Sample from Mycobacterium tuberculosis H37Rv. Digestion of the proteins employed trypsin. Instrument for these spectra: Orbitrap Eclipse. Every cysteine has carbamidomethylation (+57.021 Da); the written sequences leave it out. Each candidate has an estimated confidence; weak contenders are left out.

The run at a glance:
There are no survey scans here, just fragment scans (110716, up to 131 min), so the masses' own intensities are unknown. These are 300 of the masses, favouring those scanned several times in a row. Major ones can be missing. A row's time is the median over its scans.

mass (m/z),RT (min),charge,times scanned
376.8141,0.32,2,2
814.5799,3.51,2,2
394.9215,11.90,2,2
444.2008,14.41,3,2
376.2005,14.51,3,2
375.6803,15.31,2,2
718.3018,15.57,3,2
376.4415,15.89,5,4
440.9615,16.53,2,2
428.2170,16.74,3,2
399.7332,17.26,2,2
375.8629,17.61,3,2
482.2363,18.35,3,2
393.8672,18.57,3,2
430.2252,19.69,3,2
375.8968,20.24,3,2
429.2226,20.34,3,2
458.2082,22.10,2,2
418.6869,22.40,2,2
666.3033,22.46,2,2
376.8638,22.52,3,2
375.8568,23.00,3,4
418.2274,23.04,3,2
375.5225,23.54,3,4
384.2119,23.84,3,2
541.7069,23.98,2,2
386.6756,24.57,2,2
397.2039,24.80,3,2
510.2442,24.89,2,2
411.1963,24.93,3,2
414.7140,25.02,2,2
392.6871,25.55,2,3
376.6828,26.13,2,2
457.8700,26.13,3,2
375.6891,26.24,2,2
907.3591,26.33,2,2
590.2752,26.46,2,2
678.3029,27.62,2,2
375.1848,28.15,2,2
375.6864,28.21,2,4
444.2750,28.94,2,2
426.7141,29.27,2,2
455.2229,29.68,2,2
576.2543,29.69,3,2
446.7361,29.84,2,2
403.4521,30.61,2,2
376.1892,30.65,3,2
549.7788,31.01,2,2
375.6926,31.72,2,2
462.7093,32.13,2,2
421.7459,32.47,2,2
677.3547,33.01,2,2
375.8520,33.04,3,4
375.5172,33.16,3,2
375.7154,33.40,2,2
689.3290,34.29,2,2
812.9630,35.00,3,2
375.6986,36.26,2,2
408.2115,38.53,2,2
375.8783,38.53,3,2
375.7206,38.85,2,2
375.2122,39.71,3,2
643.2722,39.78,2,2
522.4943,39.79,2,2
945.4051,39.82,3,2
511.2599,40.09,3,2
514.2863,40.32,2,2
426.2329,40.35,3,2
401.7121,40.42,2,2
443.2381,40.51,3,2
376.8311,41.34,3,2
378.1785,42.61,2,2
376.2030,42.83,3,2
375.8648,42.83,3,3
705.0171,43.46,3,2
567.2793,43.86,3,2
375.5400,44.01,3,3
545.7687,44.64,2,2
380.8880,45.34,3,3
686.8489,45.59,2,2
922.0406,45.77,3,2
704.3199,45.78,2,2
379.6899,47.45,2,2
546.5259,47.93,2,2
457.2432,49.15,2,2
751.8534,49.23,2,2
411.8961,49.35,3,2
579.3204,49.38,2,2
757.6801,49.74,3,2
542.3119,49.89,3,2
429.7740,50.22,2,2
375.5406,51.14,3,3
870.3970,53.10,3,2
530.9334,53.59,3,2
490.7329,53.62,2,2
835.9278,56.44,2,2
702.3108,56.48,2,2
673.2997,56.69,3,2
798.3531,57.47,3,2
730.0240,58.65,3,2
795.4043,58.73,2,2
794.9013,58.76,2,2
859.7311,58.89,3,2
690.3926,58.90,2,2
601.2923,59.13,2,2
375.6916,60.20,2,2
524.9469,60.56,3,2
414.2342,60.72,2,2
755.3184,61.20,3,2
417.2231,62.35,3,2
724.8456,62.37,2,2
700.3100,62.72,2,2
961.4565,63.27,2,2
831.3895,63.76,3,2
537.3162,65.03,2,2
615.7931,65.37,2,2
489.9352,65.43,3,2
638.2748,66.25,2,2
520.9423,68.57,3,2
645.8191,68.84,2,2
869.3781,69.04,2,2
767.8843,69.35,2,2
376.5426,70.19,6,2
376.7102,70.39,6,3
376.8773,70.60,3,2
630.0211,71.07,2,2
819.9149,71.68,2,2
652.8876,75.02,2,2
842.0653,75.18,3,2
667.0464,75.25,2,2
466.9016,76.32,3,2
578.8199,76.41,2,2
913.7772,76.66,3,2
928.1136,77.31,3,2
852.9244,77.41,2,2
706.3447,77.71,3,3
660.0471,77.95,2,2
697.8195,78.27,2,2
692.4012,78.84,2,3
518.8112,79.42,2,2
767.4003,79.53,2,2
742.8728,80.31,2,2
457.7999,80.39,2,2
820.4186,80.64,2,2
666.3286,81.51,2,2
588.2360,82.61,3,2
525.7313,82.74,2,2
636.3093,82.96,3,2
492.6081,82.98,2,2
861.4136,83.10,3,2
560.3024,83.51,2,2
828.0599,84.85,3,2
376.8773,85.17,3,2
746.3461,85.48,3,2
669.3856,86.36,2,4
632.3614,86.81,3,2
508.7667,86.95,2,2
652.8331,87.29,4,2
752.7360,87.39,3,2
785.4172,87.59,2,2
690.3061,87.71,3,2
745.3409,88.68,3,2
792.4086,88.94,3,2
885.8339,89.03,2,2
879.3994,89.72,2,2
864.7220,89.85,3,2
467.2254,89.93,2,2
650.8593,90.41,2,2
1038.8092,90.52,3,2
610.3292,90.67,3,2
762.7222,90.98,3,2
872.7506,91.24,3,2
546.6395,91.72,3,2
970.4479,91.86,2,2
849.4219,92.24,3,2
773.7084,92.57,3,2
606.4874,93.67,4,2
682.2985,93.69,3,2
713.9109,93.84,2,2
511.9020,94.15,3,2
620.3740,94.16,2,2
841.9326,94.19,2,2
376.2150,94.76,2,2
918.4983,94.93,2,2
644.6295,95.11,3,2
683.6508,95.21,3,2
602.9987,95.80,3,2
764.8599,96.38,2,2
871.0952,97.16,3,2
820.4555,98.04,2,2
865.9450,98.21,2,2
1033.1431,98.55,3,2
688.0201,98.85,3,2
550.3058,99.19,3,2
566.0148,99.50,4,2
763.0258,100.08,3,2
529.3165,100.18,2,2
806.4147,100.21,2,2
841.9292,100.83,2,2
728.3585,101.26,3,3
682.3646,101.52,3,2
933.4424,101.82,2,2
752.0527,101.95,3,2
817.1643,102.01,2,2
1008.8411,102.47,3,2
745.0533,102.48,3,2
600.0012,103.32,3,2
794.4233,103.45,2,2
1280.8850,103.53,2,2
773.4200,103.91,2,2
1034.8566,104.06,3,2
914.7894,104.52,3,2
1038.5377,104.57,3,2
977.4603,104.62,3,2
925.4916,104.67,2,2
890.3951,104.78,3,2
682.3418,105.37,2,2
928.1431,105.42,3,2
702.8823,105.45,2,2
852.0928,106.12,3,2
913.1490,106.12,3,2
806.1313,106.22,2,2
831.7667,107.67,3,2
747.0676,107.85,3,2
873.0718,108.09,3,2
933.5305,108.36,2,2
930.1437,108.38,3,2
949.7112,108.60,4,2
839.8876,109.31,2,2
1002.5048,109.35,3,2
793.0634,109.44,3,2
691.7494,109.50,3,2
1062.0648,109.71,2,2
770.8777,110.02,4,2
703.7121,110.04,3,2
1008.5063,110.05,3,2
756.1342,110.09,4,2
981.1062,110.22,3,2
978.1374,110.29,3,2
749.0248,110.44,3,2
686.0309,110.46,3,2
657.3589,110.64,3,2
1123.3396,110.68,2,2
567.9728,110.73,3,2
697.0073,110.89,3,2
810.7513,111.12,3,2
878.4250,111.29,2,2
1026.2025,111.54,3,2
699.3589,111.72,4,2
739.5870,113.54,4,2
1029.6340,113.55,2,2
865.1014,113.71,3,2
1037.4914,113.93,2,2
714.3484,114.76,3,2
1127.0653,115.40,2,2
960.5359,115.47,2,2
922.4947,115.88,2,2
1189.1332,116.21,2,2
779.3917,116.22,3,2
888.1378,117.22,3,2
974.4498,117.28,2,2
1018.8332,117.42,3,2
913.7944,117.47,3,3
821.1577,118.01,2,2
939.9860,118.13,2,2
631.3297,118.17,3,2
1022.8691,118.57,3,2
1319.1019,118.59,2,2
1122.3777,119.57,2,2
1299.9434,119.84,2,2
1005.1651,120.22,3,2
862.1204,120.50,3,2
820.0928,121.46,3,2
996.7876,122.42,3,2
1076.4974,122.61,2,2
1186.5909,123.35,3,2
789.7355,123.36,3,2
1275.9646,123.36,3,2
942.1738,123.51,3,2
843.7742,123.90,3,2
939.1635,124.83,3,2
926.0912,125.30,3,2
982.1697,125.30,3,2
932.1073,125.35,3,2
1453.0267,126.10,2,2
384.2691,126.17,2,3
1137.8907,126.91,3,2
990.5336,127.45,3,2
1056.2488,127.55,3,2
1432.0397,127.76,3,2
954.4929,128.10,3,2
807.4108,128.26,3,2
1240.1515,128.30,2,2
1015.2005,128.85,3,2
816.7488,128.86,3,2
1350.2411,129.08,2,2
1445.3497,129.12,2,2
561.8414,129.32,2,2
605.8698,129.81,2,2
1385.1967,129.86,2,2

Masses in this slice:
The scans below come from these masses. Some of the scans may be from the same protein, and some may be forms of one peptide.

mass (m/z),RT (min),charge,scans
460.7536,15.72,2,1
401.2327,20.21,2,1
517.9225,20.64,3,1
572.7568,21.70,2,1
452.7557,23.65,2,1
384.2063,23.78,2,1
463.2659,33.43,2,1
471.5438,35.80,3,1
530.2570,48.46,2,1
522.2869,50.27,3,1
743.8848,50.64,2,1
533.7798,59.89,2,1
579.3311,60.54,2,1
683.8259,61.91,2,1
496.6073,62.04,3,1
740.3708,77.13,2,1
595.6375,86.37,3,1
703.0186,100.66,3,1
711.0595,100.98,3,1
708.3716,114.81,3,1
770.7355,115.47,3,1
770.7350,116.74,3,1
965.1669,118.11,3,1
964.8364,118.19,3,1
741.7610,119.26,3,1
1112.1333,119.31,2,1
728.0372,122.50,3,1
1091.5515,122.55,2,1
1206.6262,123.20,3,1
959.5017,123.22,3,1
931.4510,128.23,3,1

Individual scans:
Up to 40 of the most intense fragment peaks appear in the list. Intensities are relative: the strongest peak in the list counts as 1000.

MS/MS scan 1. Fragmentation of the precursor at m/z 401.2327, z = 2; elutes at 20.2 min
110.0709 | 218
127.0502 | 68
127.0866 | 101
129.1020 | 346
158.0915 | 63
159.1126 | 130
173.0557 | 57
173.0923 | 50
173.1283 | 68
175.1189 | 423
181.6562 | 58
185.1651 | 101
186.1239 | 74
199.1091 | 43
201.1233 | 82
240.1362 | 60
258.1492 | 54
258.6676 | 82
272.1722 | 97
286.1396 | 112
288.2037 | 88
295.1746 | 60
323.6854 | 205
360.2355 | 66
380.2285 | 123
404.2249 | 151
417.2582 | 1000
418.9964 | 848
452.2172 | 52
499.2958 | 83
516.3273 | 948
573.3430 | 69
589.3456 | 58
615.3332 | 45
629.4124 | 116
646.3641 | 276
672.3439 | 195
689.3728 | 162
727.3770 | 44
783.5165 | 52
Peak identities:
m/z 175.1189: y1
m/z 360.2355: y3
m/z 417.2582: y4
m/z 516.3273: y5
m/z 258.6676: y5^2
m/z 629.4124: y6
m/z 173.0557: b2
m/z 286.1396: b3
m/z 158.0915: y1-17
m/z 499.2958: y5-17
m/z 258.1492: a3
m/z 186.1239: int(GK)
Possible peptides:
1. GDIVGGKR (99%)
Protein: Small ribosomal subunit protein uS3 (rpsC, P9WH37)

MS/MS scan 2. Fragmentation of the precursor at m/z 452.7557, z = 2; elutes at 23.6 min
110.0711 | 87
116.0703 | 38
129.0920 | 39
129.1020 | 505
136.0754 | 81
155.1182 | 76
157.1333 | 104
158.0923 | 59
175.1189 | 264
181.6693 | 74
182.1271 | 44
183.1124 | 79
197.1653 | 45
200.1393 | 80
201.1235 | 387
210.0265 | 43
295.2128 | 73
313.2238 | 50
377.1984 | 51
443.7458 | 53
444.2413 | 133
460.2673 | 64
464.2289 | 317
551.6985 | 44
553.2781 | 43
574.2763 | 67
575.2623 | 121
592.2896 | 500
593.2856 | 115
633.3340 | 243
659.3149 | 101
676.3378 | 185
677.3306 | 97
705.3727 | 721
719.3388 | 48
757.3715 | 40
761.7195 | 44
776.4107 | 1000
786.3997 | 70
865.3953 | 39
Peak identities:
m/z 175.1189: y1
m/z 377.1984: y3
m/z 464.2289: y4
m/z 592.2896: y5
m/z 705.3727: y6
m/z 776.4107: y7
m/z 200.1393: b2
m/z 313.2238: b3
m/z 158.0923: y1-17
m/z 574.2763: y5-18
m/z 575.2623: y5-17
m/z 182.1271: b2-18
m/z 183.1124: b2-17
m/z 295.2128: b3-18
m/z 443.7458: prec-18^2
m/z 444.2413: prec-17^2
Possible peptides:
1. KAIQSAMR (99%)
Protein: Small ribosomal subunit protein uS3 (rpsC, P9WH37)

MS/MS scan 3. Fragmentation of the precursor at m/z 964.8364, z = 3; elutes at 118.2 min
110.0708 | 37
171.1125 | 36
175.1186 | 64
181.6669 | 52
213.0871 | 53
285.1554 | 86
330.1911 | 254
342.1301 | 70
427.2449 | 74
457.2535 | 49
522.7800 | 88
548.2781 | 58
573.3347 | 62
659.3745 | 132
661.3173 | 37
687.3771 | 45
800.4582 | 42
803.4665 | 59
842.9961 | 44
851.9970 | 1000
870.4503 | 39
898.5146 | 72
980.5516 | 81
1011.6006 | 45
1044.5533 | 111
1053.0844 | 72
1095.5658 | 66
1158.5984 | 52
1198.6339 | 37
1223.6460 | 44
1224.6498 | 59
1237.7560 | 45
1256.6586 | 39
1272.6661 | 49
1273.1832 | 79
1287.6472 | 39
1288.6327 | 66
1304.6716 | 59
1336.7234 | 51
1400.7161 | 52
Peak identities:
m/z 175.1186: y1
m/z 573.3347: y5
m/z 687.3771: y6
m/z 800.4582: y7
m/z 1044.5533: y9
m/z 522.7800: y9^2
m/z 1158.5984: y10
m/z 1400.7161: y12
m/z 1198.6339: y21^2
m/z 1304.6716: y23^2
m/z 171.1125: b2
m/z 285.1554: b3
m/z 980.5516: y9-64
m/z 1336.7234: y12-64
m/z 1272.6661: y23-64^2
m/z 342.1301: int(PDE)
m/z 110.0708: imm. H
Possible peptides:
1. LGNPDEYGALVLHIIENPM[+15.9949]LNGEVIR (90%)
Protein: Uncharacterized oxidoreductase Rv1144 (Rv1144, P9WGQ7)

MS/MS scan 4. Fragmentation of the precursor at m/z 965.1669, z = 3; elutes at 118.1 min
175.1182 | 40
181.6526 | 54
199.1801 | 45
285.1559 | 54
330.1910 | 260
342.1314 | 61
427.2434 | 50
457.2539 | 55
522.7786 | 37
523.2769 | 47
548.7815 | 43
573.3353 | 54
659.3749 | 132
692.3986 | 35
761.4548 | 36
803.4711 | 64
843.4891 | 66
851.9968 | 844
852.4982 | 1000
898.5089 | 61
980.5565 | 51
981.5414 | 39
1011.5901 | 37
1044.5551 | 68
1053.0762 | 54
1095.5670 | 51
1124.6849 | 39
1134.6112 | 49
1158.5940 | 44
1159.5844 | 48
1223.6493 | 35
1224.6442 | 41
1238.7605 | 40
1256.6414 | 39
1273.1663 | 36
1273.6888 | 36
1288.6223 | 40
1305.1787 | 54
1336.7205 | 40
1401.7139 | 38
Relative to scan 3, this peptide measures about 0.99 Da heavier. The peaks in common include scan 3's b3, y1, y5, y9 and y9^2. Shifted by that mass, divided by the ion's charge: scan 3's y10 to 1159.5844, y12 to 1401.7139, y23^2 to 1305.1787.
Peak identities:
m/z 175.1182: y1
m/z 573.3353: y5
m/z 1044.5551: y9
m/z 522.7786: y9^2
m/z 1159.5844: y10
m/z 1288.6223: y11
m/z 1401.7139: y12
m/z 1053.0762: y19^2
m/z 1134.6112: y20^2
m/z 1256.6414: y22^2
m/z 1305.1787: y23^2
m/z 285.1559: b3
m/z 980.5565: y9-64
m/z 1273.1663: y23-64^2
m/z 1224.6442: b12-18
m/z 523.2769: y9^2 M+1
Possible peptides:
1. LGNPDEYGALVLHIIEN[+0.9840]PM[+15.9949]LNGEVIR (75%)
2. LGNPDEYGALVLHIIENPM[+15.9949]LN[+0.9840]GEVIR (10%)
The peaks do not settle the modification site.
Protein: Uncharacterized oxidoreductase Rv1144 (Rv1144, P9WGQ7)

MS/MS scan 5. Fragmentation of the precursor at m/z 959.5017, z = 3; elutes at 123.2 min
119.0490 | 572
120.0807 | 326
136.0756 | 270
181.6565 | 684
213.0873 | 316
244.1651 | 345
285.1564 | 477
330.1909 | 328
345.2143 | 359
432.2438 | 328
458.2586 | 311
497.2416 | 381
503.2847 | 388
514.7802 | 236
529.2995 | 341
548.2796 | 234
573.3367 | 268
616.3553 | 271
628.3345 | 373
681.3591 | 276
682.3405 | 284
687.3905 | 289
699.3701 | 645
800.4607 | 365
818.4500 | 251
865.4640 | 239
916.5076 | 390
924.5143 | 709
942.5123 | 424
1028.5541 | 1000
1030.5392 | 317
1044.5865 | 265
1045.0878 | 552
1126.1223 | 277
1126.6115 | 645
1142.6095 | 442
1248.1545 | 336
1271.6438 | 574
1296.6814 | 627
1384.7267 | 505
Relative to scan 3, the neutral mass is about 16.00 Da lighter. Recurring here: that scan's b3, y5 and y7. Shifted by that mass, divided by the ion's charge: that scan's y9 to 1028.5541, y9^2 to 514.7802, y10 to 1142.6095, y12 to 1384.7267, y23^2 to 1296.6814.
Peak identities:
m/z 573.3367: y5
m/z 800.4607: y7
m/z 1028.5541: y9
m/z 514.7802: y9^2
m/z 1142.6095: y10
m/z 1271.6438: y11
m/z 1384.7267: y12
m/z 1044.5865: y19^2
m/z 1126.1223: y20^2
m/z 1248.1545: y22^2
m/z 1296.6814: y23^2
m/z 285.1564: b3
m/z 497.2416: b5
m/z 213.0873: int(PD)
m/z 136.0756: imm. Y
m/z 1045.0878: y19^2 M+1
Possible peptides:
1. LGNPDEYGALVLHIIENPMLNGEVIR (90%)
Protein: Uncharacterized oxidoreductase Rv1144 (Rv1144, P9WGQ7)

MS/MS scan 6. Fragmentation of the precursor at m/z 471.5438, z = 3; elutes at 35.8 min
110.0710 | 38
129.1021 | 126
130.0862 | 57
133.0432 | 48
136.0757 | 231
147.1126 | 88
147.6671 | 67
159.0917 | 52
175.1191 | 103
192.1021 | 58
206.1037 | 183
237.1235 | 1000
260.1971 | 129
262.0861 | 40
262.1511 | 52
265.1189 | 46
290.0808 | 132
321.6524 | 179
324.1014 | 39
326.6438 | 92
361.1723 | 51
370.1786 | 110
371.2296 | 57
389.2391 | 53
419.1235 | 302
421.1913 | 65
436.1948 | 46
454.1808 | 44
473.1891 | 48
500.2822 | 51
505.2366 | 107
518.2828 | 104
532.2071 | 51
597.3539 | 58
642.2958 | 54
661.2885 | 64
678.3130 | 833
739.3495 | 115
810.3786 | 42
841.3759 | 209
Peak identities:
m/z 175.1191: y1
m/z 262.1511: y2
m/z 505.2366: y5
m/z 642.2958: y6
m/z 321.6524: y6^2
m/z 739.3495: y7
m/z 370.1786: y7^2
m/z 810.3786: y8
m/z 361.1723: y7-18^2
m/z 110.0710: imm. H
m/z 159.0917: imm. W
Possible peptides:
1. EDATWAPHGGESR (99%)
Protein: Glucosyl-3-phosphoglycerate phosphatase (gpgP, P9WIC7)
Further peaks fit a co-eluting peptide: TYCEELK (2+, m/z 471.72): y1 147.1126, y2 260.1971, b2 265.1189, y3 389.2391, y4 518.2828, y5 678.3130, y6 841.3759

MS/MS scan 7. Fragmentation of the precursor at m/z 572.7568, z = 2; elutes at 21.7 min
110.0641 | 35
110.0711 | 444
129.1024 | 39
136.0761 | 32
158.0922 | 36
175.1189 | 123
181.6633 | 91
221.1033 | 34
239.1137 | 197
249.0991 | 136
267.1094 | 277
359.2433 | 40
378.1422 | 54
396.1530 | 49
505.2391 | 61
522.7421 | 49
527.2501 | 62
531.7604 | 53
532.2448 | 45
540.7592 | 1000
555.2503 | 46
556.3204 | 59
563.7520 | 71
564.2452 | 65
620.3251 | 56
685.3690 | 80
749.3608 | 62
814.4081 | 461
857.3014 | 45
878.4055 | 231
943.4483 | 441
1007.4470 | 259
Peak identities:
m/z 175.1189: y1
m/z 359.2433: y3
m/z 620.3251: y5
m/z 749.3608: y6
m/z 878.4055: y7
m/z 1007.4470: y8
m/z 267.1094: b2
m/z 396.1530: b3
m/z 857.3014: b7
m/z 158.0922: y1-17
m/z 556.3204: y5-64
m/z 685.3690: y6-64
m/z 814.4081: y7-64
m/z 943.4483: y8-64
m/z 249.0991: b2-18
m/z 378.1422: b3-18
m/z 239.1137: a2
m/z 540.7592: prec-64^2
m/z 563.7520: prec-18^2
m/z 564.2452: prec-17^2
m/z 110.0711: imm. H
Possible peptides:
1. HEEEM[+15.9949]NALR (99%)
Protein: Keratin, type I cytoskeletal 14 (KRT14, P02533, Homo sapiens) (or a close relative), a common contaminant

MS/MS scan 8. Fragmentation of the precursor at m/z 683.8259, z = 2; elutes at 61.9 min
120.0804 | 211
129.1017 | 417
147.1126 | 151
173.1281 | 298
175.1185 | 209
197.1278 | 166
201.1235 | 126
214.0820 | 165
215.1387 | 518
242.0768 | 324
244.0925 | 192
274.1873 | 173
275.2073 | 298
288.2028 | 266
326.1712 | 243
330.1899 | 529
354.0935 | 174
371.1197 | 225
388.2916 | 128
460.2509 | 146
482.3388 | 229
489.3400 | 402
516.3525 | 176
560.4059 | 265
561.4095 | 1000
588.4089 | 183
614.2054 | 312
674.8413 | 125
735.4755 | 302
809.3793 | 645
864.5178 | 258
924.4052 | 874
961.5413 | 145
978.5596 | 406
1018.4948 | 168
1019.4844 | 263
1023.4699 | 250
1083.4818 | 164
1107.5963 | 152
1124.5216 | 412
Peak identities:
m/z 175.1185: y1
m/z 274.1873: y2
m/z 460.2509: y4
m/z 809.3793: y7
m/z 924.4052: y8
m/z 1023.4699: y9
m/z 1124.5216: y10
m/z 326.1712: b3-18
m/z 215.1387: a2
Possible peptides:
1. EITVDGYEGEVR (99%)
Protein: Probable pyruvate, phosphate dikinase PpdK (ppdK, O06579)

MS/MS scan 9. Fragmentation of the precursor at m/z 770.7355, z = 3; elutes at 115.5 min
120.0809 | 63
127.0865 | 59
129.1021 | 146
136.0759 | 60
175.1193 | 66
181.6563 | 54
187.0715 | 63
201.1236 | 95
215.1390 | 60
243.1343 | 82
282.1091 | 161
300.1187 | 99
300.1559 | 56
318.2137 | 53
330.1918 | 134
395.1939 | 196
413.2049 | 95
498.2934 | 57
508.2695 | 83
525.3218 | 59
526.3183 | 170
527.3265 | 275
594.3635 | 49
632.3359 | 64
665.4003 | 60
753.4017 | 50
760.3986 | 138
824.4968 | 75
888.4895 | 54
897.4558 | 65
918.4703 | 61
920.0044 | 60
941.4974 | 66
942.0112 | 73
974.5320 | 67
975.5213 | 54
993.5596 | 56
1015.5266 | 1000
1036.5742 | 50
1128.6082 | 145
Peak identities:
m/z 318.2137: y2
m/z 594.3635: y4
m/z 665.4003: y5
m/z 1036.5742: y8
m/z 941.4974: y15^2
m/z 187.0715: b2
m/z 300.1559: b3
m/z 129.1021: y1-18
m/z 136.0759: imm. Y
Possible peptides:
1. ADLEM[+15.9949]QIESLKEELAYLK[+43.0058]K (40%)
Protein: Keratin, type I cytoskeletal 14 (KRT14, P02533, Homo sapiens) (or a close relative), a common contaminant, if the peptide is right

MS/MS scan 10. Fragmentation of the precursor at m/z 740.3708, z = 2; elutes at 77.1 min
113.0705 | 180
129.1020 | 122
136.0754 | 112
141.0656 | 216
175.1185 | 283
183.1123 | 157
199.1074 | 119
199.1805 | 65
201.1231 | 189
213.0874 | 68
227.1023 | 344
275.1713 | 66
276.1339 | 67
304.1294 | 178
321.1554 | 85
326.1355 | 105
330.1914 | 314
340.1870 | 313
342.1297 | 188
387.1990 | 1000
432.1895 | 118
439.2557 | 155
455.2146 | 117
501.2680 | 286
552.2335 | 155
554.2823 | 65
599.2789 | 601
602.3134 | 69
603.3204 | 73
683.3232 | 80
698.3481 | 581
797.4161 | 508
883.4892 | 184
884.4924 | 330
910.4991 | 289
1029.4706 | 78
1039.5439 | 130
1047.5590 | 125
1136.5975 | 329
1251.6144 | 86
Peak identities:
m/z 175.1185: y1
m/z 387.1990: y3
m/z 599.2789: y5
m/z 698.3481: y6
m/z 797.4161: y7
m/z 910.4991: y8
m/z 1039.5439: y9
m/z 1136.5975: y10
m/z 1251.6144: y11
m/z 683.3232: b6
m/z 326.1355: b3-18
m/z 552.2335: b5-18
m/z 201.1231: a2
m/z 199.1074: int(PE-28)
m/z 213.0874: int(DP)
m/z 227.1023: int(PE)
m/z 340.1870: int(PEL)
m/z 342.1297: int(DPE)
m/z 439.2557: int(PELV)
m/z 455.2146: int(DPEL)
Possible peptides:
1. EVDPELVVPDPDR (99%)
Protein: UvrABC system protein A (uvrA, P9WQK7)

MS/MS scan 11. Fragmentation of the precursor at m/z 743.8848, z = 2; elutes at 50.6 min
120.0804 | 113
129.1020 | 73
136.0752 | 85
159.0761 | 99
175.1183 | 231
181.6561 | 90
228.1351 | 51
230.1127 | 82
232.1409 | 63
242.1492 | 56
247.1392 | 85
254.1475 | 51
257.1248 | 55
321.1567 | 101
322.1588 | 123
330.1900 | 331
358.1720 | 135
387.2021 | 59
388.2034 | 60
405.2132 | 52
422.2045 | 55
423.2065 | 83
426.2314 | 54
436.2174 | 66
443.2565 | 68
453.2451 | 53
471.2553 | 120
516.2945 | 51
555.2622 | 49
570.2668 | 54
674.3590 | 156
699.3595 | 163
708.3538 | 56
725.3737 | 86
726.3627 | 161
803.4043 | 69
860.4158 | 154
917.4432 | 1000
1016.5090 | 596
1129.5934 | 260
Peak identities:
m/z 175.1183: y1
m/z 232.1409: y2
m/z 516.2945: y5
m/z 674.3590: y7
m/z 803.4043: y8
m/z 860.4158: y9
m/z 917.4432: y10
m/z 1016.5090: y11
m/z 1129.5934: y12
m/z 159.0761: b2
m/z 230.1127: b3
m/z 358.1720: b4
m/z 471.2553: b5
m/z 422.2045: y9-17^2
m/z 453.2451: b5-18
m/z 242.1492: int(QL)
m/z 257.1248: int(GAQ)
Possible peptides:
1. TGAQLVGGESAANVGR (99%)
Protein: MBL fold metallo-hydrolase (Rv3577, P96859)

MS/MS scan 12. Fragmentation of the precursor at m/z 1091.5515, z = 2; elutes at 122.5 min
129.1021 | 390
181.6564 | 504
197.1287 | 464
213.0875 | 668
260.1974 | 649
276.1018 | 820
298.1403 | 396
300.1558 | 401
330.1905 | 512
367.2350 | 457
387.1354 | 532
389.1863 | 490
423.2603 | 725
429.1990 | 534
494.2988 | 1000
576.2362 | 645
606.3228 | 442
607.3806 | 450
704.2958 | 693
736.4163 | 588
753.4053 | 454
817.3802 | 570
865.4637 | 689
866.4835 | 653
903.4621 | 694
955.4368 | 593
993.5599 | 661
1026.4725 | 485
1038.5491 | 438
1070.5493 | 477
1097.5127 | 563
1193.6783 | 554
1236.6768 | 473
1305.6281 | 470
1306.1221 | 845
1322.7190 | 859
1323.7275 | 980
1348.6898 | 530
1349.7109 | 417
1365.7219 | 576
Peak identities:
m/z 260.1974: y2
m/z 423.2603: y3
m/z 494.2988: y4
m/z 607.3806: y5
m/z 736.4163: y6
m/z 865.4637: y7
m/z 1236.6768: y10
m/z 1365.7219: y11
m/z 300.1558: b3
m/z 429.1990: b4
m/z 576.2362: b5
m/z 704.2958: b6
m/z 817.3802: b7
m/z 129.1021: y1-18
m/z 1348.6898: y11-17
m/z 389.1863: int(M[+15.9949]QI)
Possible peptides:
1. ADLEM[+15.9949]QIESLK[+43.0058]EELAYLK (55%)
Protein: Keratin, type I cytoskeletal 14 (KRT14, P02533, Homo sapiens) (or a close relative), a common contaminant, if the peptide is right

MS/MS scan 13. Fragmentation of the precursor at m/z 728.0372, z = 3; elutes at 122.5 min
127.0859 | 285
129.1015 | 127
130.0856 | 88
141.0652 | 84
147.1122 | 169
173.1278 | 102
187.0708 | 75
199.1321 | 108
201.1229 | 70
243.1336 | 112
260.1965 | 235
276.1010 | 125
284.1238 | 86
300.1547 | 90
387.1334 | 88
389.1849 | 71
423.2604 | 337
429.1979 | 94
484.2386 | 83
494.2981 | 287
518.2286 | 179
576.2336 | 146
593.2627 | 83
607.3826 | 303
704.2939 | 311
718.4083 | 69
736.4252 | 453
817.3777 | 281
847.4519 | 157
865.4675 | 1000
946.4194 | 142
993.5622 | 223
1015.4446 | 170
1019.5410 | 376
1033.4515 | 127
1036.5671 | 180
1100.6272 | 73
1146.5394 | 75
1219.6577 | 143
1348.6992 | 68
Peak identities:
m/z 147.1122: y1
m/z 260.1965: y2
m/z 423.2604: y3
m/z 494.2981: y4
m/z 607.3826: y5
m/z 736.4252: y6
m/z 865.4675: y7
m/z 1036.5671: y8
m/z 187.0708: b2
m/z 300.1547: b3
m/z 429.1979: b4
m/z 576.2336: b5
m/z 704.2939: b6
m/z 817.3777: b7
m/z 946.4194: b8
m/z 1033.4515: b9
m/z 1146.5394: b10
m/z 129.1015: y1-18
m/z 130.0856: y1-17
m/z 718.4083: y6-18
m/z 847.4519: y7-18
m/z 1019.5410: y8-17
m/z 1219.6577: y10-17
m/z 1348.6992: y11-17
m/z 1015.4446: b9-18
m/z 173.1278: int(SL-28)
m/z 201.1229: int(SL)
m/z 243.1336: int(LE)
m/z 276.1010: int(M[+15.9949]Q)
m/z 389.1849: int(M[+15.9949]QI)
m/z 518.2286: int(LEM[+15.9949]Q)
Possible peptides:
1. ADLEM[+15.9949]QIESLK[+43.0058]EELAYLK (90%)
Protein: Keratin, type I cytoskeletal 14 (KRT14, P02533, Homo sapiens) (or a close relative), a common contaminant

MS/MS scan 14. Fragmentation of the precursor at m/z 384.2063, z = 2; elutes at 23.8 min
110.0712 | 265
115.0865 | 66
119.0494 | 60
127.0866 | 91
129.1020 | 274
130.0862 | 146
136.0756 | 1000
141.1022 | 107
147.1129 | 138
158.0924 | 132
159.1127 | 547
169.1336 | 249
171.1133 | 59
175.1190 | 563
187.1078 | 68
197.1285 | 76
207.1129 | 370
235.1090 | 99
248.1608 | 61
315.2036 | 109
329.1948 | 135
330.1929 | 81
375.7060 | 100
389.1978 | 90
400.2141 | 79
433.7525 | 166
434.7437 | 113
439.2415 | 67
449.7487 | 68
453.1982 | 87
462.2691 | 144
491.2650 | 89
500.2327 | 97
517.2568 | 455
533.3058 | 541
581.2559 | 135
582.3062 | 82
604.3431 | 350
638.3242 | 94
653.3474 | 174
Peak identities:
m/z 175.1190: y1
m/z 462.2691: y4
m/z 533.3058: y5
m/z 604.3431: y6
m/z 235.1090: b2
m/z 158.0924: y1-17
m/z 207.1129: a2
m/z 136.0756: imm. Y
Possible peptides:
1. YAASTVR (99%)
Protein: Probable conserved integral membrane protein (Rv1216c, O05317)

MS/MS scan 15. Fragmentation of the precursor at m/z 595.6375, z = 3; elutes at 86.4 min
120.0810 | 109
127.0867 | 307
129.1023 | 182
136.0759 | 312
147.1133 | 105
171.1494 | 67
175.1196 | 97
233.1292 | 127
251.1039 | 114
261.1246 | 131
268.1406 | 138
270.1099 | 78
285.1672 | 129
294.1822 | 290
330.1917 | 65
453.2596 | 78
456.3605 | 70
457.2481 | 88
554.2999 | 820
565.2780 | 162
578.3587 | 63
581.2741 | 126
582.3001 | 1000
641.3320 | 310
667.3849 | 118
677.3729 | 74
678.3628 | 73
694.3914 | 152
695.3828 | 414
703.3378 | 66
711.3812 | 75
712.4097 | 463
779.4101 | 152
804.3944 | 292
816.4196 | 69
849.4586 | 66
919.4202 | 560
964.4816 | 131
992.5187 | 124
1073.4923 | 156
Peak identities:
m/z 147.1133: y1
m/z 294.1822: y2
m/z 457.2481: y3
m/z 554.2999: y4
m/z 641.3320: y5
m/z 804.3944: y6
m/z 919.4202: y7
m/z 285.1672: b2
m/z 453.2596: b4
m/z 582.3001: b5
m/z 695.3828: b6
m/z 129.1023: y1-18
m/z 1073.4923: y8-17
m/z 268.1406: b2-17
m/z 565.2780: b5-17
m/z 677.3729: b6-18
m/z 678.3628: b6-17
m/z 849.4586: b7-17
m/z 964.4816: b8-17
m/z 233.1292: int(PY-28)
m/z 251.1039: int(YS)
m/z 261.1246: int(PY)
m/z 120.0810: imm. F
m/z 136.0759: imm. Y
Possible peptides:
1. QRPAEIK[+43.0058]DYSPYFK (90%)
Protein: Keratin, type I cytoskeletal 14 (KRT14, P02533, Homo sapiens) (or a close relative), a common contaminant

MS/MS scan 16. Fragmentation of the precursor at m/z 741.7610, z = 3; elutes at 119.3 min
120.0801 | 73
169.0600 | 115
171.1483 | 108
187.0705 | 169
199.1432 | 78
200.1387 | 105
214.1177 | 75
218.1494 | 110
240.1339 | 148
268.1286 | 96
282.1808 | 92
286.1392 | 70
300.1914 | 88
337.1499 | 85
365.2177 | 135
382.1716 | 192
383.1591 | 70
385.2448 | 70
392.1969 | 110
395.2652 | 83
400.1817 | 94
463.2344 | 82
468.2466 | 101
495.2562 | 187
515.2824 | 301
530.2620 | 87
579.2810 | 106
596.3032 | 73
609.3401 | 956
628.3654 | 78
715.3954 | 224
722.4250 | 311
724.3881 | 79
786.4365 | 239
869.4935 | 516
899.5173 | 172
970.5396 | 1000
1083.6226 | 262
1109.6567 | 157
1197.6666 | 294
Peak identities:
m/z 218.1494: y2
m/z 515.2824: y5
m/z 628.3654: y6
m/z 715.3954: y7
m/z 786.4365: y8
m/z 899.5173: y9
m/z 1109.6567: y11
m/z 199.1432: b2
m/z 300.1914: b3
m/z 200.1387: y2-18
m/z 282.1808: b3-18
m/z 395.2652: b4-18
m/z 171.1483: a2
m/z 385.2448: int(VTIA)
m/z 530.2620: int(PGLFD)
m/z 120.0801: imm. F
Possible peptides:
1. VVTIAPGLFDTPLLASLPAEAK (90%)
Protein: Uncharacterized oxidoreductase Rv1144 (Rv1144, P9WGQ7)
Further peaks fit a co-eluting peptide: EGVNLTFLPFFAK (2+, m/z 741.90): b2 187.0705, b3 286.1392, y3 365.2177, b4 400.1817, y5 609.3401, y6 722.4250, y7 869.4935, y8 970.5396, y9 1083.6226, y10 1197.6666

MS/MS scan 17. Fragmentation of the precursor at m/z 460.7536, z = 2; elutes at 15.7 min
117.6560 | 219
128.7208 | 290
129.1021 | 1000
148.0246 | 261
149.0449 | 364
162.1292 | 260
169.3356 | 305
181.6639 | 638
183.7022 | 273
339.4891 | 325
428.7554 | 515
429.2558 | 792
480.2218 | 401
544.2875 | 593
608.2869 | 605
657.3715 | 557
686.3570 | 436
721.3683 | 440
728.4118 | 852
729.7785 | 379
Compared with scan 2, the neutral mass is about 16.00 Da heavier. Moved by the same mass: scan 2's y4 to 480.2218, y5 to 608.2869, y6 to 721.3683.
Peak identities:
m/z 480.2218: y4
m/z 608.2869: y5
m/z 721.3683: y6
m/z 544.2875: y5-64
m/z 657.3715: y6-64
m/z 428.7554: prec-64^2
Possible peptides:
1. KAIQSAM[+15.9949]R (90%)
Protein: Small ribosomal subunit protein uS3 (rpsC, P9WH37)

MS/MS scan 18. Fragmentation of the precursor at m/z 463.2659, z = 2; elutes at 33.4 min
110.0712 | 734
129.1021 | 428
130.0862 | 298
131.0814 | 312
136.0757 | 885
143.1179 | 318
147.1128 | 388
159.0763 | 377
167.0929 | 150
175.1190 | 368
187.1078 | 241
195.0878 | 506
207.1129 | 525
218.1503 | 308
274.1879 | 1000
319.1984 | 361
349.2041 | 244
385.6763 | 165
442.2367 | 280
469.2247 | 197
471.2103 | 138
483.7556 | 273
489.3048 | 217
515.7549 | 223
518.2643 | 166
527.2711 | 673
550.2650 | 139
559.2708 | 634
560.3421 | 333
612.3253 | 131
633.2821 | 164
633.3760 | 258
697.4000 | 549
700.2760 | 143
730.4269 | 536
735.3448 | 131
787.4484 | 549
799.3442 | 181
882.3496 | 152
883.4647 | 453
Peak identities: none
Possible peptides: not identified
Several fragments fit a peptide of similar m/z: TGLSM[+15.9949]GEHAAVTAK (3+, m/z 463.57): y1 147.1128, b2 159.0763, y2 218.1503, y3 319.1984, y5 489.3048, y6 560.3421, y7 697.4000, y9 883.4647

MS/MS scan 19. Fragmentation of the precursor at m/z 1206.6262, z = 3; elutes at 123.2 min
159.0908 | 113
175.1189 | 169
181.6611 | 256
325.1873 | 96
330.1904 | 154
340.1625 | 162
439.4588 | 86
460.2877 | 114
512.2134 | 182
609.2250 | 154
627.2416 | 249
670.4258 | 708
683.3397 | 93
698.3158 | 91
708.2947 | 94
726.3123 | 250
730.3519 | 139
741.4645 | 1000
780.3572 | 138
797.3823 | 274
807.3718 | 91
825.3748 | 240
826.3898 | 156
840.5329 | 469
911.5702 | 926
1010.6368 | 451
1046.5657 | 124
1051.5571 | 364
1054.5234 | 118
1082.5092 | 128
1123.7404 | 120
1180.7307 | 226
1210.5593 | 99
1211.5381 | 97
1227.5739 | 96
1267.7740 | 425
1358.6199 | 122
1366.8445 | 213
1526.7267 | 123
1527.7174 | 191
Peak identities:
m/z 175.1189: y1
m/z 460.2877: y4
m/z 670.4258: y6
m/z 741.4645: y7
m/z 840.5329: y8
m/z 911.5702: y9
m/z 1010.6368: y10
m/z 1180.7307: y12
m/z 1267.7740: y13
m/z 1366.8445: y14
m/z 1046.5657: y22^2
m/z 325.1873: b3
m/z 797.3823: b8
m/z 1227.5739: b12
m/z 1526.7267: b14
m/z 780.3572: b8-17
m/z 340.1625: int(PGGQ)
m/z 512.2134: int(PGGQGD)
m/z 730.3519: int(PFGEWL)
m/z 159.0908: imm. W
m/z 1527.7174: b14 M+1
Possible peptides:
1. NPITGANEPFGEWLPGGQGDDVVSGLVAVAPITALR (90%)
Protein: Probable pyruvate, phosphate dikinase PpdK (ppdK, O06579)

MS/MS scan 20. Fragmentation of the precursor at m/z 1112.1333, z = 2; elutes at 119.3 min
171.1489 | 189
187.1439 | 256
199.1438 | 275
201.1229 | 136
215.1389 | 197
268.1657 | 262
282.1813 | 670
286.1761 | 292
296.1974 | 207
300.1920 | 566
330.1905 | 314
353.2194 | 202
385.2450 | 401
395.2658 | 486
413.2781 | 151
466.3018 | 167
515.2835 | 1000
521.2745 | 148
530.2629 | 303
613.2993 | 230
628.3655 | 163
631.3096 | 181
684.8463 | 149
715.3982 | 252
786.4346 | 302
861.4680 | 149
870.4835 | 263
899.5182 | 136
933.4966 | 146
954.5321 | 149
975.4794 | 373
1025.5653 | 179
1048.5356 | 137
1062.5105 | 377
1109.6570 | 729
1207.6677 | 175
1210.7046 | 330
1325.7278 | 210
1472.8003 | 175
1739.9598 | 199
The same neutral mass as scan 16, in a different charge state and at about the same time. Recurring here: that scan's b2, b3, y5, y6, y7, y8, y9 and y11.
Peak identities:
m/z 515.2835: y5
m/z 628.3655: y6
m/z 715.3982: y7
m/z 786.4346: y8
m/z 899.5182: y9
m/z 1109.6570: y11
m/z 1210.7046: y12
m/z 1325.7278: y13
m/z 1472.8003: y14
m/z 1739.9598: y17
m/z 870.4835: y17^2
m/z 199.1438: b2
m/z 300.1920: b3
m/z 413.2781: b4
m/z 201.1229: y2-17
m/z 282.1813: b3-18
m/z 395.2658: b4-18
m/z 466.3018: b5-18
m/z 171.1489: a2
m/z 187.1439: int(TI-28)
m/z 215.1389: int(TI)
m/z 268.1657: int(PGL)
m/z 286.1761: int(TIA)
m/z 385.2450: int(VTIA)
m/z 530.2629: int(PGLFD)
m/z 631.3096: int(PGLFDT)
Possible peptides:
1. VVTIAPGLFDTPLLASLPAEAK (99%)
Protein: Uncharacterized oxidoreductase Rv1144 (Rv1144, P9WGQ7)

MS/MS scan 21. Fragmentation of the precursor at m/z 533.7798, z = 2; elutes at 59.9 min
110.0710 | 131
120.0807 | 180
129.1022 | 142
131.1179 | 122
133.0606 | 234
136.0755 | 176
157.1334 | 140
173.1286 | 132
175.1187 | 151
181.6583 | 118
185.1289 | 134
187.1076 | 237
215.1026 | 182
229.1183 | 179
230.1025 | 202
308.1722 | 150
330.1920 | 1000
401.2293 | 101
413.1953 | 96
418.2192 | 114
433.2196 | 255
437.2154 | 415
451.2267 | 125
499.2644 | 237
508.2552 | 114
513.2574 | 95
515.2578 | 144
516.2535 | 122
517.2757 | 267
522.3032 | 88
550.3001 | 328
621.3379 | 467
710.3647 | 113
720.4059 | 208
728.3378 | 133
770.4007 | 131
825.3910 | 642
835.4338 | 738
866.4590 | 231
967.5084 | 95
Peak identities:
m/z 133.0606: y2
m/z 308.1722: b3
m/z 437.2154: b4
m/z 550.3001: b5
m/z 621.3379: b6
m/z 720.4059: b7
m/z 835.4338: b8
m/z 418.2192: b8^2
m/z 522.3032: a5
m/z 110.0710: imm. H
Possible peptides:
1. LGHEIAVDVGG (99%)
Protein: Conserved protein (Rv1118c, O06570)

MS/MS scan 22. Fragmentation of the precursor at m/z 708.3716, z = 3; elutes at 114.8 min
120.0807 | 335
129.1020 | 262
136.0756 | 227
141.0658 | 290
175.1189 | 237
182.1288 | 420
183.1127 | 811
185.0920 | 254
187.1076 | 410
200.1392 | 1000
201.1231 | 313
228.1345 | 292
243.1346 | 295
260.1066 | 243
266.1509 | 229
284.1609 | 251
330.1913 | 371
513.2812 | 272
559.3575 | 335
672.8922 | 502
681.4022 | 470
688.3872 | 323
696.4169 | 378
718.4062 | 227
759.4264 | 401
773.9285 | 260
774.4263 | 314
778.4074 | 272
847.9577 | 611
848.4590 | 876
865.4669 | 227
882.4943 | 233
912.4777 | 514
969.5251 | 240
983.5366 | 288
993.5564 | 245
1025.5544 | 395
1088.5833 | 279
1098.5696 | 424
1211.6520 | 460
Peak identities:
m/z 865.4669: y7
m/z 993.5564: y8
m/z 718.4062: y12^2
m/z 847.9577: y14^2
m/z 912.4777: y15^2
m/z 129.1020: y1-18
m/z 773.9285: y13-17^2
m/z 136.0756: imm. Y
m/z 774.4263: y13-17^2 M+1
m/z 848.4590: y14^2 M+1
Possible peptides:
1. ADLEMQIESLKEELAYLK (90%)
Protein: Keratin, type I cytoskeletal 14 (KRT14, P02533, Homo sapiens) (or a close relative), a common contaminant
Further peaks fit a co-eluting peptide: QVPSVVALNKDELQVLDTWHTLGLR (4+, m/z 708.64): y1 175.1189, b2 228.1345, y5 559.3575, y6 696.4169, y7 882.4943, y8 983.5366, y9 1098.5696, y10 1211.6520

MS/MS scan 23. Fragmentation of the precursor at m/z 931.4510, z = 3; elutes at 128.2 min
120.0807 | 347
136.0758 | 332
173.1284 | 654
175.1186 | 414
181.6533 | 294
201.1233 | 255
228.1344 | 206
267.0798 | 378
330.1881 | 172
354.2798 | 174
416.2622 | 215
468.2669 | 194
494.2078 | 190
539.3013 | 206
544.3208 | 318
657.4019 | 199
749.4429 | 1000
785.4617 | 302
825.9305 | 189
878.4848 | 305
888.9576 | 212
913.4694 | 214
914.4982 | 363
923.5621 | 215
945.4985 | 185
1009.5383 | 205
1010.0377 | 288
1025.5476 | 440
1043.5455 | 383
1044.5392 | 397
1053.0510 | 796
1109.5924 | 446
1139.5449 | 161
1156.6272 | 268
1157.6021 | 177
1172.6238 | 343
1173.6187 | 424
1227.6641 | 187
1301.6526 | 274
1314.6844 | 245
Peak identities:
m/z 175.1186: y1
m/z 468.2669: y4
m/z 539.3013: y5
m/z 749.4429: y7
m/z 878.4848: y8
m/z 1025.5476: y9
m/z 1172.6238: y10
m/z 1301.6526: y11
m/z 201.1233: b2
m/z 173.1284: a2
m/z 228.1344: int(AGV)
m/z 120.0807: imm. F
m/z 1173.6187: y10 M+1
Possible peptides:
1. TVSEVLDM[+15.9949]SIEEAAEFFEPIAGVHR (90%)
Protein: UvrABC system protein A (uvrA, P9WQK7)

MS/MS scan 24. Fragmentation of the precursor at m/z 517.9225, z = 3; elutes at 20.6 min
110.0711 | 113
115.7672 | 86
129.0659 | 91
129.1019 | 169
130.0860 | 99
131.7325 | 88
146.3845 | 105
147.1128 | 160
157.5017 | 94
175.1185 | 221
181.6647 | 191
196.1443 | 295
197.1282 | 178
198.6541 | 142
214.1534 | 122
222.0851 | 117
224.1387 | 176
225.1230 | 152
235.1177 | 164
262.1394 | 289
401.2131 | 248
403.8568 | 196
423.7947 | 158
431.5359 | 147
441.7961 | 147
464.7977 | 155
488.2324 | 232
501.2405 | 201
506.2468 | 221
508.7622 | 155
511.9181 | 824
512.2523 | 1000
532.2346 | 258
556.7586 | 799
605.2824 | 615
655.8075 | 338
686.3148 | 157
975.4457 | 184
Peak identities:
m/z 147.1128: y1
m/z 262.1394: y2
m/z 975.4457: y8
m/z 488.2324: y8^2
m/z 556.7586: y9^2
m/z 605.2824: y10^2
m/z 403.8568: y10^3
m/z 655.8075: y11^2
m/z 129.1019: y1-18
m/z 130.0860: y1-17
m/z 224.1387: b2-18
m/z 225.1230: b2-17
m/z 214.1534: a2
m/z 511.9181: prec-18^3
m/z 512.2523: prec-17^3
m/z 235.1177: int(PH)
m/z 110.0711: imm. H
Possible peptides:
1. QLTPHANRDQEDK (99%)
Protein: Conserved protein (Rv1118c, O06570)

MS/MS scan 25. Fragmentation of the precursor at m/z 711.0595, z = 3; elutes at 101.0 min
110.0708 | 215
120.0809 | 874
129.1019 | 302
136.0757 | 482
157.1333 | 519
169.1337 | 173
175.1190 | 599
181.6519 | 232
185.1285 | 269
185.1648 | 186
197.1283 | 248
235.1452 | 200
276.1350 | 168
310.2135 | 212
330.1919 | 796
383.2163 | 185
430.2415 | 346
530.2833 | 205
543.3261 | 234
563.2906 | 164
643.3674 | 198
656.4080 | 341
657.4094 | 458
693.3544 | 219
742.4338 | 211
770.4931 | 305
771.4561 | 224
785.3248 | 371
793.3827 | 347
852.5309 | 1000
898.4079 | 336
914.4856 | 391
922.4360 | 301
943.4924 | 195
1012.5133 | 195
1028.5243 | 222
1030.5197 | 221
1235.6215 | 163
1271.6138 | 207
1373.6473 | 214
Peak identities: none
Possible peptides: no confident match
Several fragments fit a peptide of similar m/z: AGHFENEIITVETESGPFR (3+, m/z 711.68): y1 175.1190, y5 563.2906, b7 785.3248, y7 793.3827, b8 898.4079, y11 1235.6215

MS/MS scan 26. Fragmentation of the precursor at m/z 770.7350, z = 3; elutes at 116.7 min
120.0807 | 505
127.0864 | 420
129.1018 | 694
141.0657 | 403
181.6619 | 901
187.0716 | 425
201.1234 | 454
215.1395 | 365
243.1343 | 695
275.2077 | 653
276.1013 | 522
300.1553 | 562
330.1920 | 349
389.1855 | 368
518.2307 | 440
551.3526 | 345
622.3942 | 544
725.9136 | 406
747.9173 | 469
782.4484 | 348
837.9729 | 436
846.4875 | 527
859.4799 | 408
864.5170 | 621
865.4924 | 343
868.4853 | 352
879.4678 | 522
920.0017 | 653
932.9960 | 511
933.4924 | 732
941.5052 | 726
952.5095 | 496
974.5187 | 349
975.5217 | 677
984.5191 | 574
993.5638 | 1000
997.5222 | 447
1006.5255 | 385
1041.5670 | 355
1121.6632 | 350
Peak identities: none
Possible peptides: unassigned

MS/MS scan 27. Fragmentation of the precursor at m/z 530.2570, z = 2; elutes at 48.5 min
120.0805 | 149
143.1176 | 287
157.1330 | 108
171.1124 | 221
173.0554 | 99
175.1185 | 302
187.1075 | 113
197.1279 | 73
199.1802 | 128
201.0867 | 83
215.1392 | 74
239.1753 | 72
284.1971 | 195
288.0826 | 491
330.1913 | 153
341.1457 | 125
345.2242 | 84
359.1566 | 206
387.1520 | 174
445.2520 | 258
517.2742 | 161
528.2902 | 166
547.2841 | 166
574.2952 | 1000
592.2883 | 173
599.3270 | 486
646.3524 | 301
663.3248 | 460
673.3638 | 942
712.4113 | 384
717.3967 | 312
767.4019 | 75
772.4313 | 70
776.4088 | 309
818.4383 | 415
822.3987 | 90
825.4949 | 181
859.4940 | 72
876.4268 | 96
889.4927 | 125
Peak identities:
m/z 175.1185: y1
m/z 517.2742: y5
m/z 574.2952: y6
m/z 673.3638: y7
m/z 772.4313: y8
m/z 173.0554: b2
m/z 288.0826: b3
m/z 387.1520: b4
m/z 359.1566: a4
Possible peptides:
1. GDDVVGGLGDR (99%)
Protein: Uncharacterized oxidoreductase Rv1144 (Rv1144, P9WGQ7)
Further peaks fit a co-eluting peptide: AVILAM[+15.9949]GAAAR (2+, m/z 530.30): b2 171.1124, b3 284.1971, y5 445.2520, y6 592.2883, y7 663.3248, y8 776.4088, y9 889.4927

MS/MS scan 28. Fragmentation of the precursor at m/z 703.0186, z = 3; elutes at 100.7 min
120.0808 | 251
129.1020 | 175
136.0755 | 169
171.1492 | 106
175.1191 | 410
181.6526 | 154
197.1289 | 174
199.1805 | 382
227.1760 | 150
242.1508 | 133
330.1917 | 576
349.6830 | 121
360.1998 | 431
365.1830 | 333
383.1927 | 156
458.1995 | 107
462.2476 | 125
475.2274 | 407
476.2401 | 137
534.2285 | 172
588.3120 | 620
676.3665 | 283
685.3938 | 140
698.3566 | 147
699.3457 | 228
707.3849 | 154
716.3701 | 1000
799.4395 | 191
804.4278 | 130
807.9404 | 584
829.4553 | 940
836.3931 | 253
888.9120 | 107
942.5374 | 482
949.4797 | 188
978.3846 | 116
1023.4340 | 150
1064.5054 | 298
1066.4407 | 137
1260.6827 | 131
Peak identities:
m/z 175.1191: y1
m/z 360.1998: y3
m/z 475.2274: y4
m/z 588.3120: y5
m/z 716.3701: y6
m/z 829.4553: y7
m/z 942.5374: y8
m/z 227.1760: b2
m/z 1066.4407: b10
m/z 458.1995: y4-17
m/z 698.3566: y6-18
m/z 699.3457: y6-17
m/z 349.6830: y6-18^2
m/z 199.1805: a2
m/z 242.1508: int(LQ)
Possible peptides:
1. ILTATVDNANVLLQIDNAR + an iron(III) ion in place of three protons (+52.911 Da) (site open) (90%)
Protein: Keratin, type I cytoskeletal 14 (KRT14, P02533, Homo sapiens) (or a close relative), a common contaminant

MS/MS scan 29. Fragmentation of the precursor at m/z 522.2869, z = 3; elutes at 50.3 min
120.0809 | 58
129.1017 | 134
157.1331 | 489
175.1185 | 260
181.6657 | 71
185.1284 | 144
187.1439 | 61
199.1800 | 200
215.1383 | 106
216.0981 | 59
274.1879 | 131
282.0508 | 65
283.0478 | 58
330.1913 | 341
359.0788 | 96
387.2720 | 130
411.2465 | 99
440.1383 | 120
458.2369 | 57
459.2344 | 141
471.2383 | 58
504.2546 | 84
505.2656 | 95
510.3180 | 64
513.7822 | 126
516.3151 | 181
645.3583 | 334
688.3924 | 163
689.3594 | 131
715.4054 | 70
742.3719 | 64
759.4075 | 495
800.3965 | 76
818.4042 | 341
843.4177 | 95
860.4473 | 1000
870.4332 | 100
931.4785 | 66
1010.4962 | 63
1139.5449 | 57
Peak identities:
m/z 175.1185: y1
m/z 274.1879: y2
m/z 411.2465: y3
m/z 510.3180: y4
m/z 1010.4962: y9
m/z 1139.5449: y10
Possible peptides:
1. KAILEGADEQVHVR (90%)
Protein: UvrABC system protein A (uvrA, P9WQK7)

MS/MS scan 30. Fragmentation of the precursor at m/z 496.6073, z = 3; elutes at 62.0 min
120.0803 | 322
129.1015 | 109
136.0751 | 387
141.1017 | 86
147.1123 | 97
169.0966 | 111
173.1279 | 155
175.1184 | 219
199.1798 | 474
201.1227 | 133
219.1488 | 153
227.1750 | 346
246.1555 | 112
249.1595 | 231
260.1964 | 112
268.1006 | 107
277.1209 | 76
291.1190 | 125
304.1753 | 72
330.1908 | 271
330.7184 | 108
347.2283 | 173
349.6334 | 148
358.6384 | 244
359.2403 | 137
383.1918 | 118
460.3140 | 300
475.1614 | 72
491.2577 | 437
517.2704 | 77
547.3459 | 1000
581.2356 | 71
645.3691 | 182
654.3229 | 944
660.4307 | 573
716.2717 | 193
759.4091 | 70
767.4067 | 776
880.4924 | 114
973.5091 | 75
Peak identities: none
Possible peptides: no reliable match

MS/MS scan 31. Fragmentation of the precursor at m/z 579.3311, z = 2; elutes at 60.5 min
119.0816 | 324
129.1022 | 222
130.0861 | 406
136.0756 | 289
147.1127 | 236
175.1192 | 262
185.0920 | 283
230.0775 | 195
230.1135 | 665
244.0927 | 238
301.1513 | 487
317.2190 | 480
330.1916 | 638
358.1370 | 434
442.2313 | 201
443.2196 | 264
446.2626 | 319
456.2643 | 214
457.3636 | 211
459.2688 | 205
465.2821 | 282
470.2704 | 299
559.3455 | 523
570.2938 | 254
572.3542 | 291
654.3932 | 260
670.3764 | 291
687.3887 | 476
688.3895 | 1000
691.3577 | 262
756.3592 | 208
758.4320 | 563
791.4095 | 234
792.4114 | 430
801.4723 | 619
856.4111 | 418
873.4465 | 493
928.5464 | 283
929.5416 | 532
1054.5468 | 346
Peak identities:
m/z 147.1127: y1
m/z 317.2190: y3
m/z 928.5464: y10
m/z 230.1135: b2
m/z 301.1513: b3
m/z 129.1022: y1-18
m/z 130.0861: y1-17
m/z 670.3764: y7-17
m/z 456.2643: y10-17^2
Possible peptides:
1. TQAVAAAEVLGK (90%)
Protein: Glucosyl-3-phosphoglycerate phosphatase (gpgP, P9WIC7)
Further peaks fit a co-eluting peptide: NDQLEIEAVK (2+, m/z 579.80): b2 230.0775, b3 358.1370, y4 446.2626, y5 559.3455, y6 688.3895, y7 801.4723

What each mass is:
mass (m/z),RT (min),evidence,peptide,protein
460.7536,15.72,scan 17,KAIQSAM[+15.9949]R,rpsC
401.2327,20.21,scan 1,GDIVGGKR,rpsC
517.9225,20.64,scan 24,QLTPHANRDQEDK,Conserved protein (O06570)
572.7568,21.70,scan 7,HEEEM[+15.9949]NALR,"KRT14 of Homo sapiens (or a close relative), a contaminant"
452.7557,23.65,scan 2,KAIQSAMR,rpsC
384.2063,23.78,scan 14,YAASTVR,Probable conserved integral membrane protein (O05317)
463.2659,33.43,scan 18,unlabelled,-
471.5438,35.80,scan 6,EDATWAPHGGESR,gpgP
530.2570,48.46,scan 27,GDDVVGGLGDR,Rv1144
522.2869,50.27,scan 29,KAILEGADEQVHVR,uvrA
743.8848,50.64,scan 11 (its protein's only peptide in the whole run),TGAQLVGGESAANVGR,MBL fold metallo-hydrolase (P96859) (rests on one peptide)
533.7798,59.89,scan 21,LGHEIAVDVGG,Conserved protein (O06570)
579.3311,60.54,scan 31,TQAVAAAEVLGK,gpgP
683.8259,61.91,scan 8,EITVDGYEGEVR,ppdK
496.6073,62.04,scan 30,unlabelled,-
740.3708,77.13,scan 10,EVDPELVVPDPDR,uvrA
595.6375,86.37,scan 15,QRPAEIK[+43.0058]DYSPYFK,"KRT14 of Homo sapiens (or a close relative), a contaminant"
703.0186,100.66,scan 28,ILTATVDNANVLLQIDNAR with an iron(III) ion in place of three protons (+52.911 Da) (unlocalised),"KRT14 of Homo sapiens (or a close relative), a contaminant"
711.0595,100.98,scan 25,unlabelled,-
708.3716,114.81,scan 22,ADLEMQIESLKEELAYLK,"KRT14 of Homo sapiens (or a close relative), a contaminant"
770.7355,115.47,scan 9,ADLEM[+15.9949]QIESLKEELAYLK[+43.0058]K (only a guess),"KRT14 of Homo sapiens (or a close relative), a contaminant, if the peptide is right"
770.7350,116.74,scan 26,unlabelled,-
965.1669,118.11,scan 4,LGNPDEYGALVLHIIEN[+0.9840]PM[+15.9949]LNGEVIR (site uncertain),Rv1144
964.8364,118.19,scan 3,LGNPDEYGALVLHIIENPM[+15.9949]LNGEVIR,Rv1144
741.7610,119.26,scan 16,VVTIAPGLFDTPLLASLPAEAK,Rv1144
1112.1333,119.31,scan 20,VVTIAPGLFDTPLLASLPAEAK,Rv1144
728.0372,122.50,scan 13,ADLEM[+15.9949]QIESLK[+43.0058]EELAYLK,"KRT14 of Homo sapiens (or a close relative), a contaminant"
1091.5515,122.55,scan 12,ADLEM[+15.9949]QIESLK[+43.0058]EELAYLK (uncertain),"KRT14 of Homo sapiens (or a close relative), a contaminant, if the peptide is right"
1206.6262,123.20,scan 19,NPITGANEPFGEWLPGGQGDDVVSGLVAVAPITALR,ppdK
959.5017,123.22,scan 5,LGNPDEYGALVLHIIENPMLNGEVIR,Rv1144
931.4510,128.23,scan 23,TVSEVLDM[+15.9949]SIEEAAEFFEPIAGVHR,uvrA

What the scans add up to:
- Scans 1, 2 and 17: 2 peptides of Small ribosomal subunit protein uS3 (rpsC, P9WH37). These scans cover residues 135-142 and 205-212 of its 274 residues.
- Scans 3, 4, 5, 16, 20 and 27: 3 peptides of Uncharacterized oxidoreductase Rv1144 (Rv1144, P9WGQ7). These scans cover residues 39-49, 181-202 and 215-240 of its 250 residues.
- Scans 6 and 31: 2 peptides of Glucosyl-3-phosphoglycerate phosphatase (gpgP, P9WIC7). These scans cover residues 36-47 and 111-123 of its 223 residues.
- Scans 7, 13, 15, 22 and 28: 4 peptides of Keratin, type I cytoskeletal 14 (KRT14, P02533, Homo sapiens), a common contaminant. These scans cover residues 154-167, 176-194, 233-250 and 253-261 of its 472 residues. Scans 9 and 12 may belong here too.
- Scans 8 and 19: 2 peptides of Probable pyruvate, phosphate dikinase PpdK (ppdK, O06579). These scans cover residues 227-262 and 450-461 of its 490 residues.
- Scans 10, 23 and 29: 3 peptides of UvrABC system protein A (uvrA, P9WQK7). These scans cover residues 293-305, 352-365 and 797-821 of its 972 residues.
- Scans 21 and 24: 2 peptides of Conserved protein (Rv1118c, O06570). These scans cover residues 156-168 and 276-286 of its 286 residues.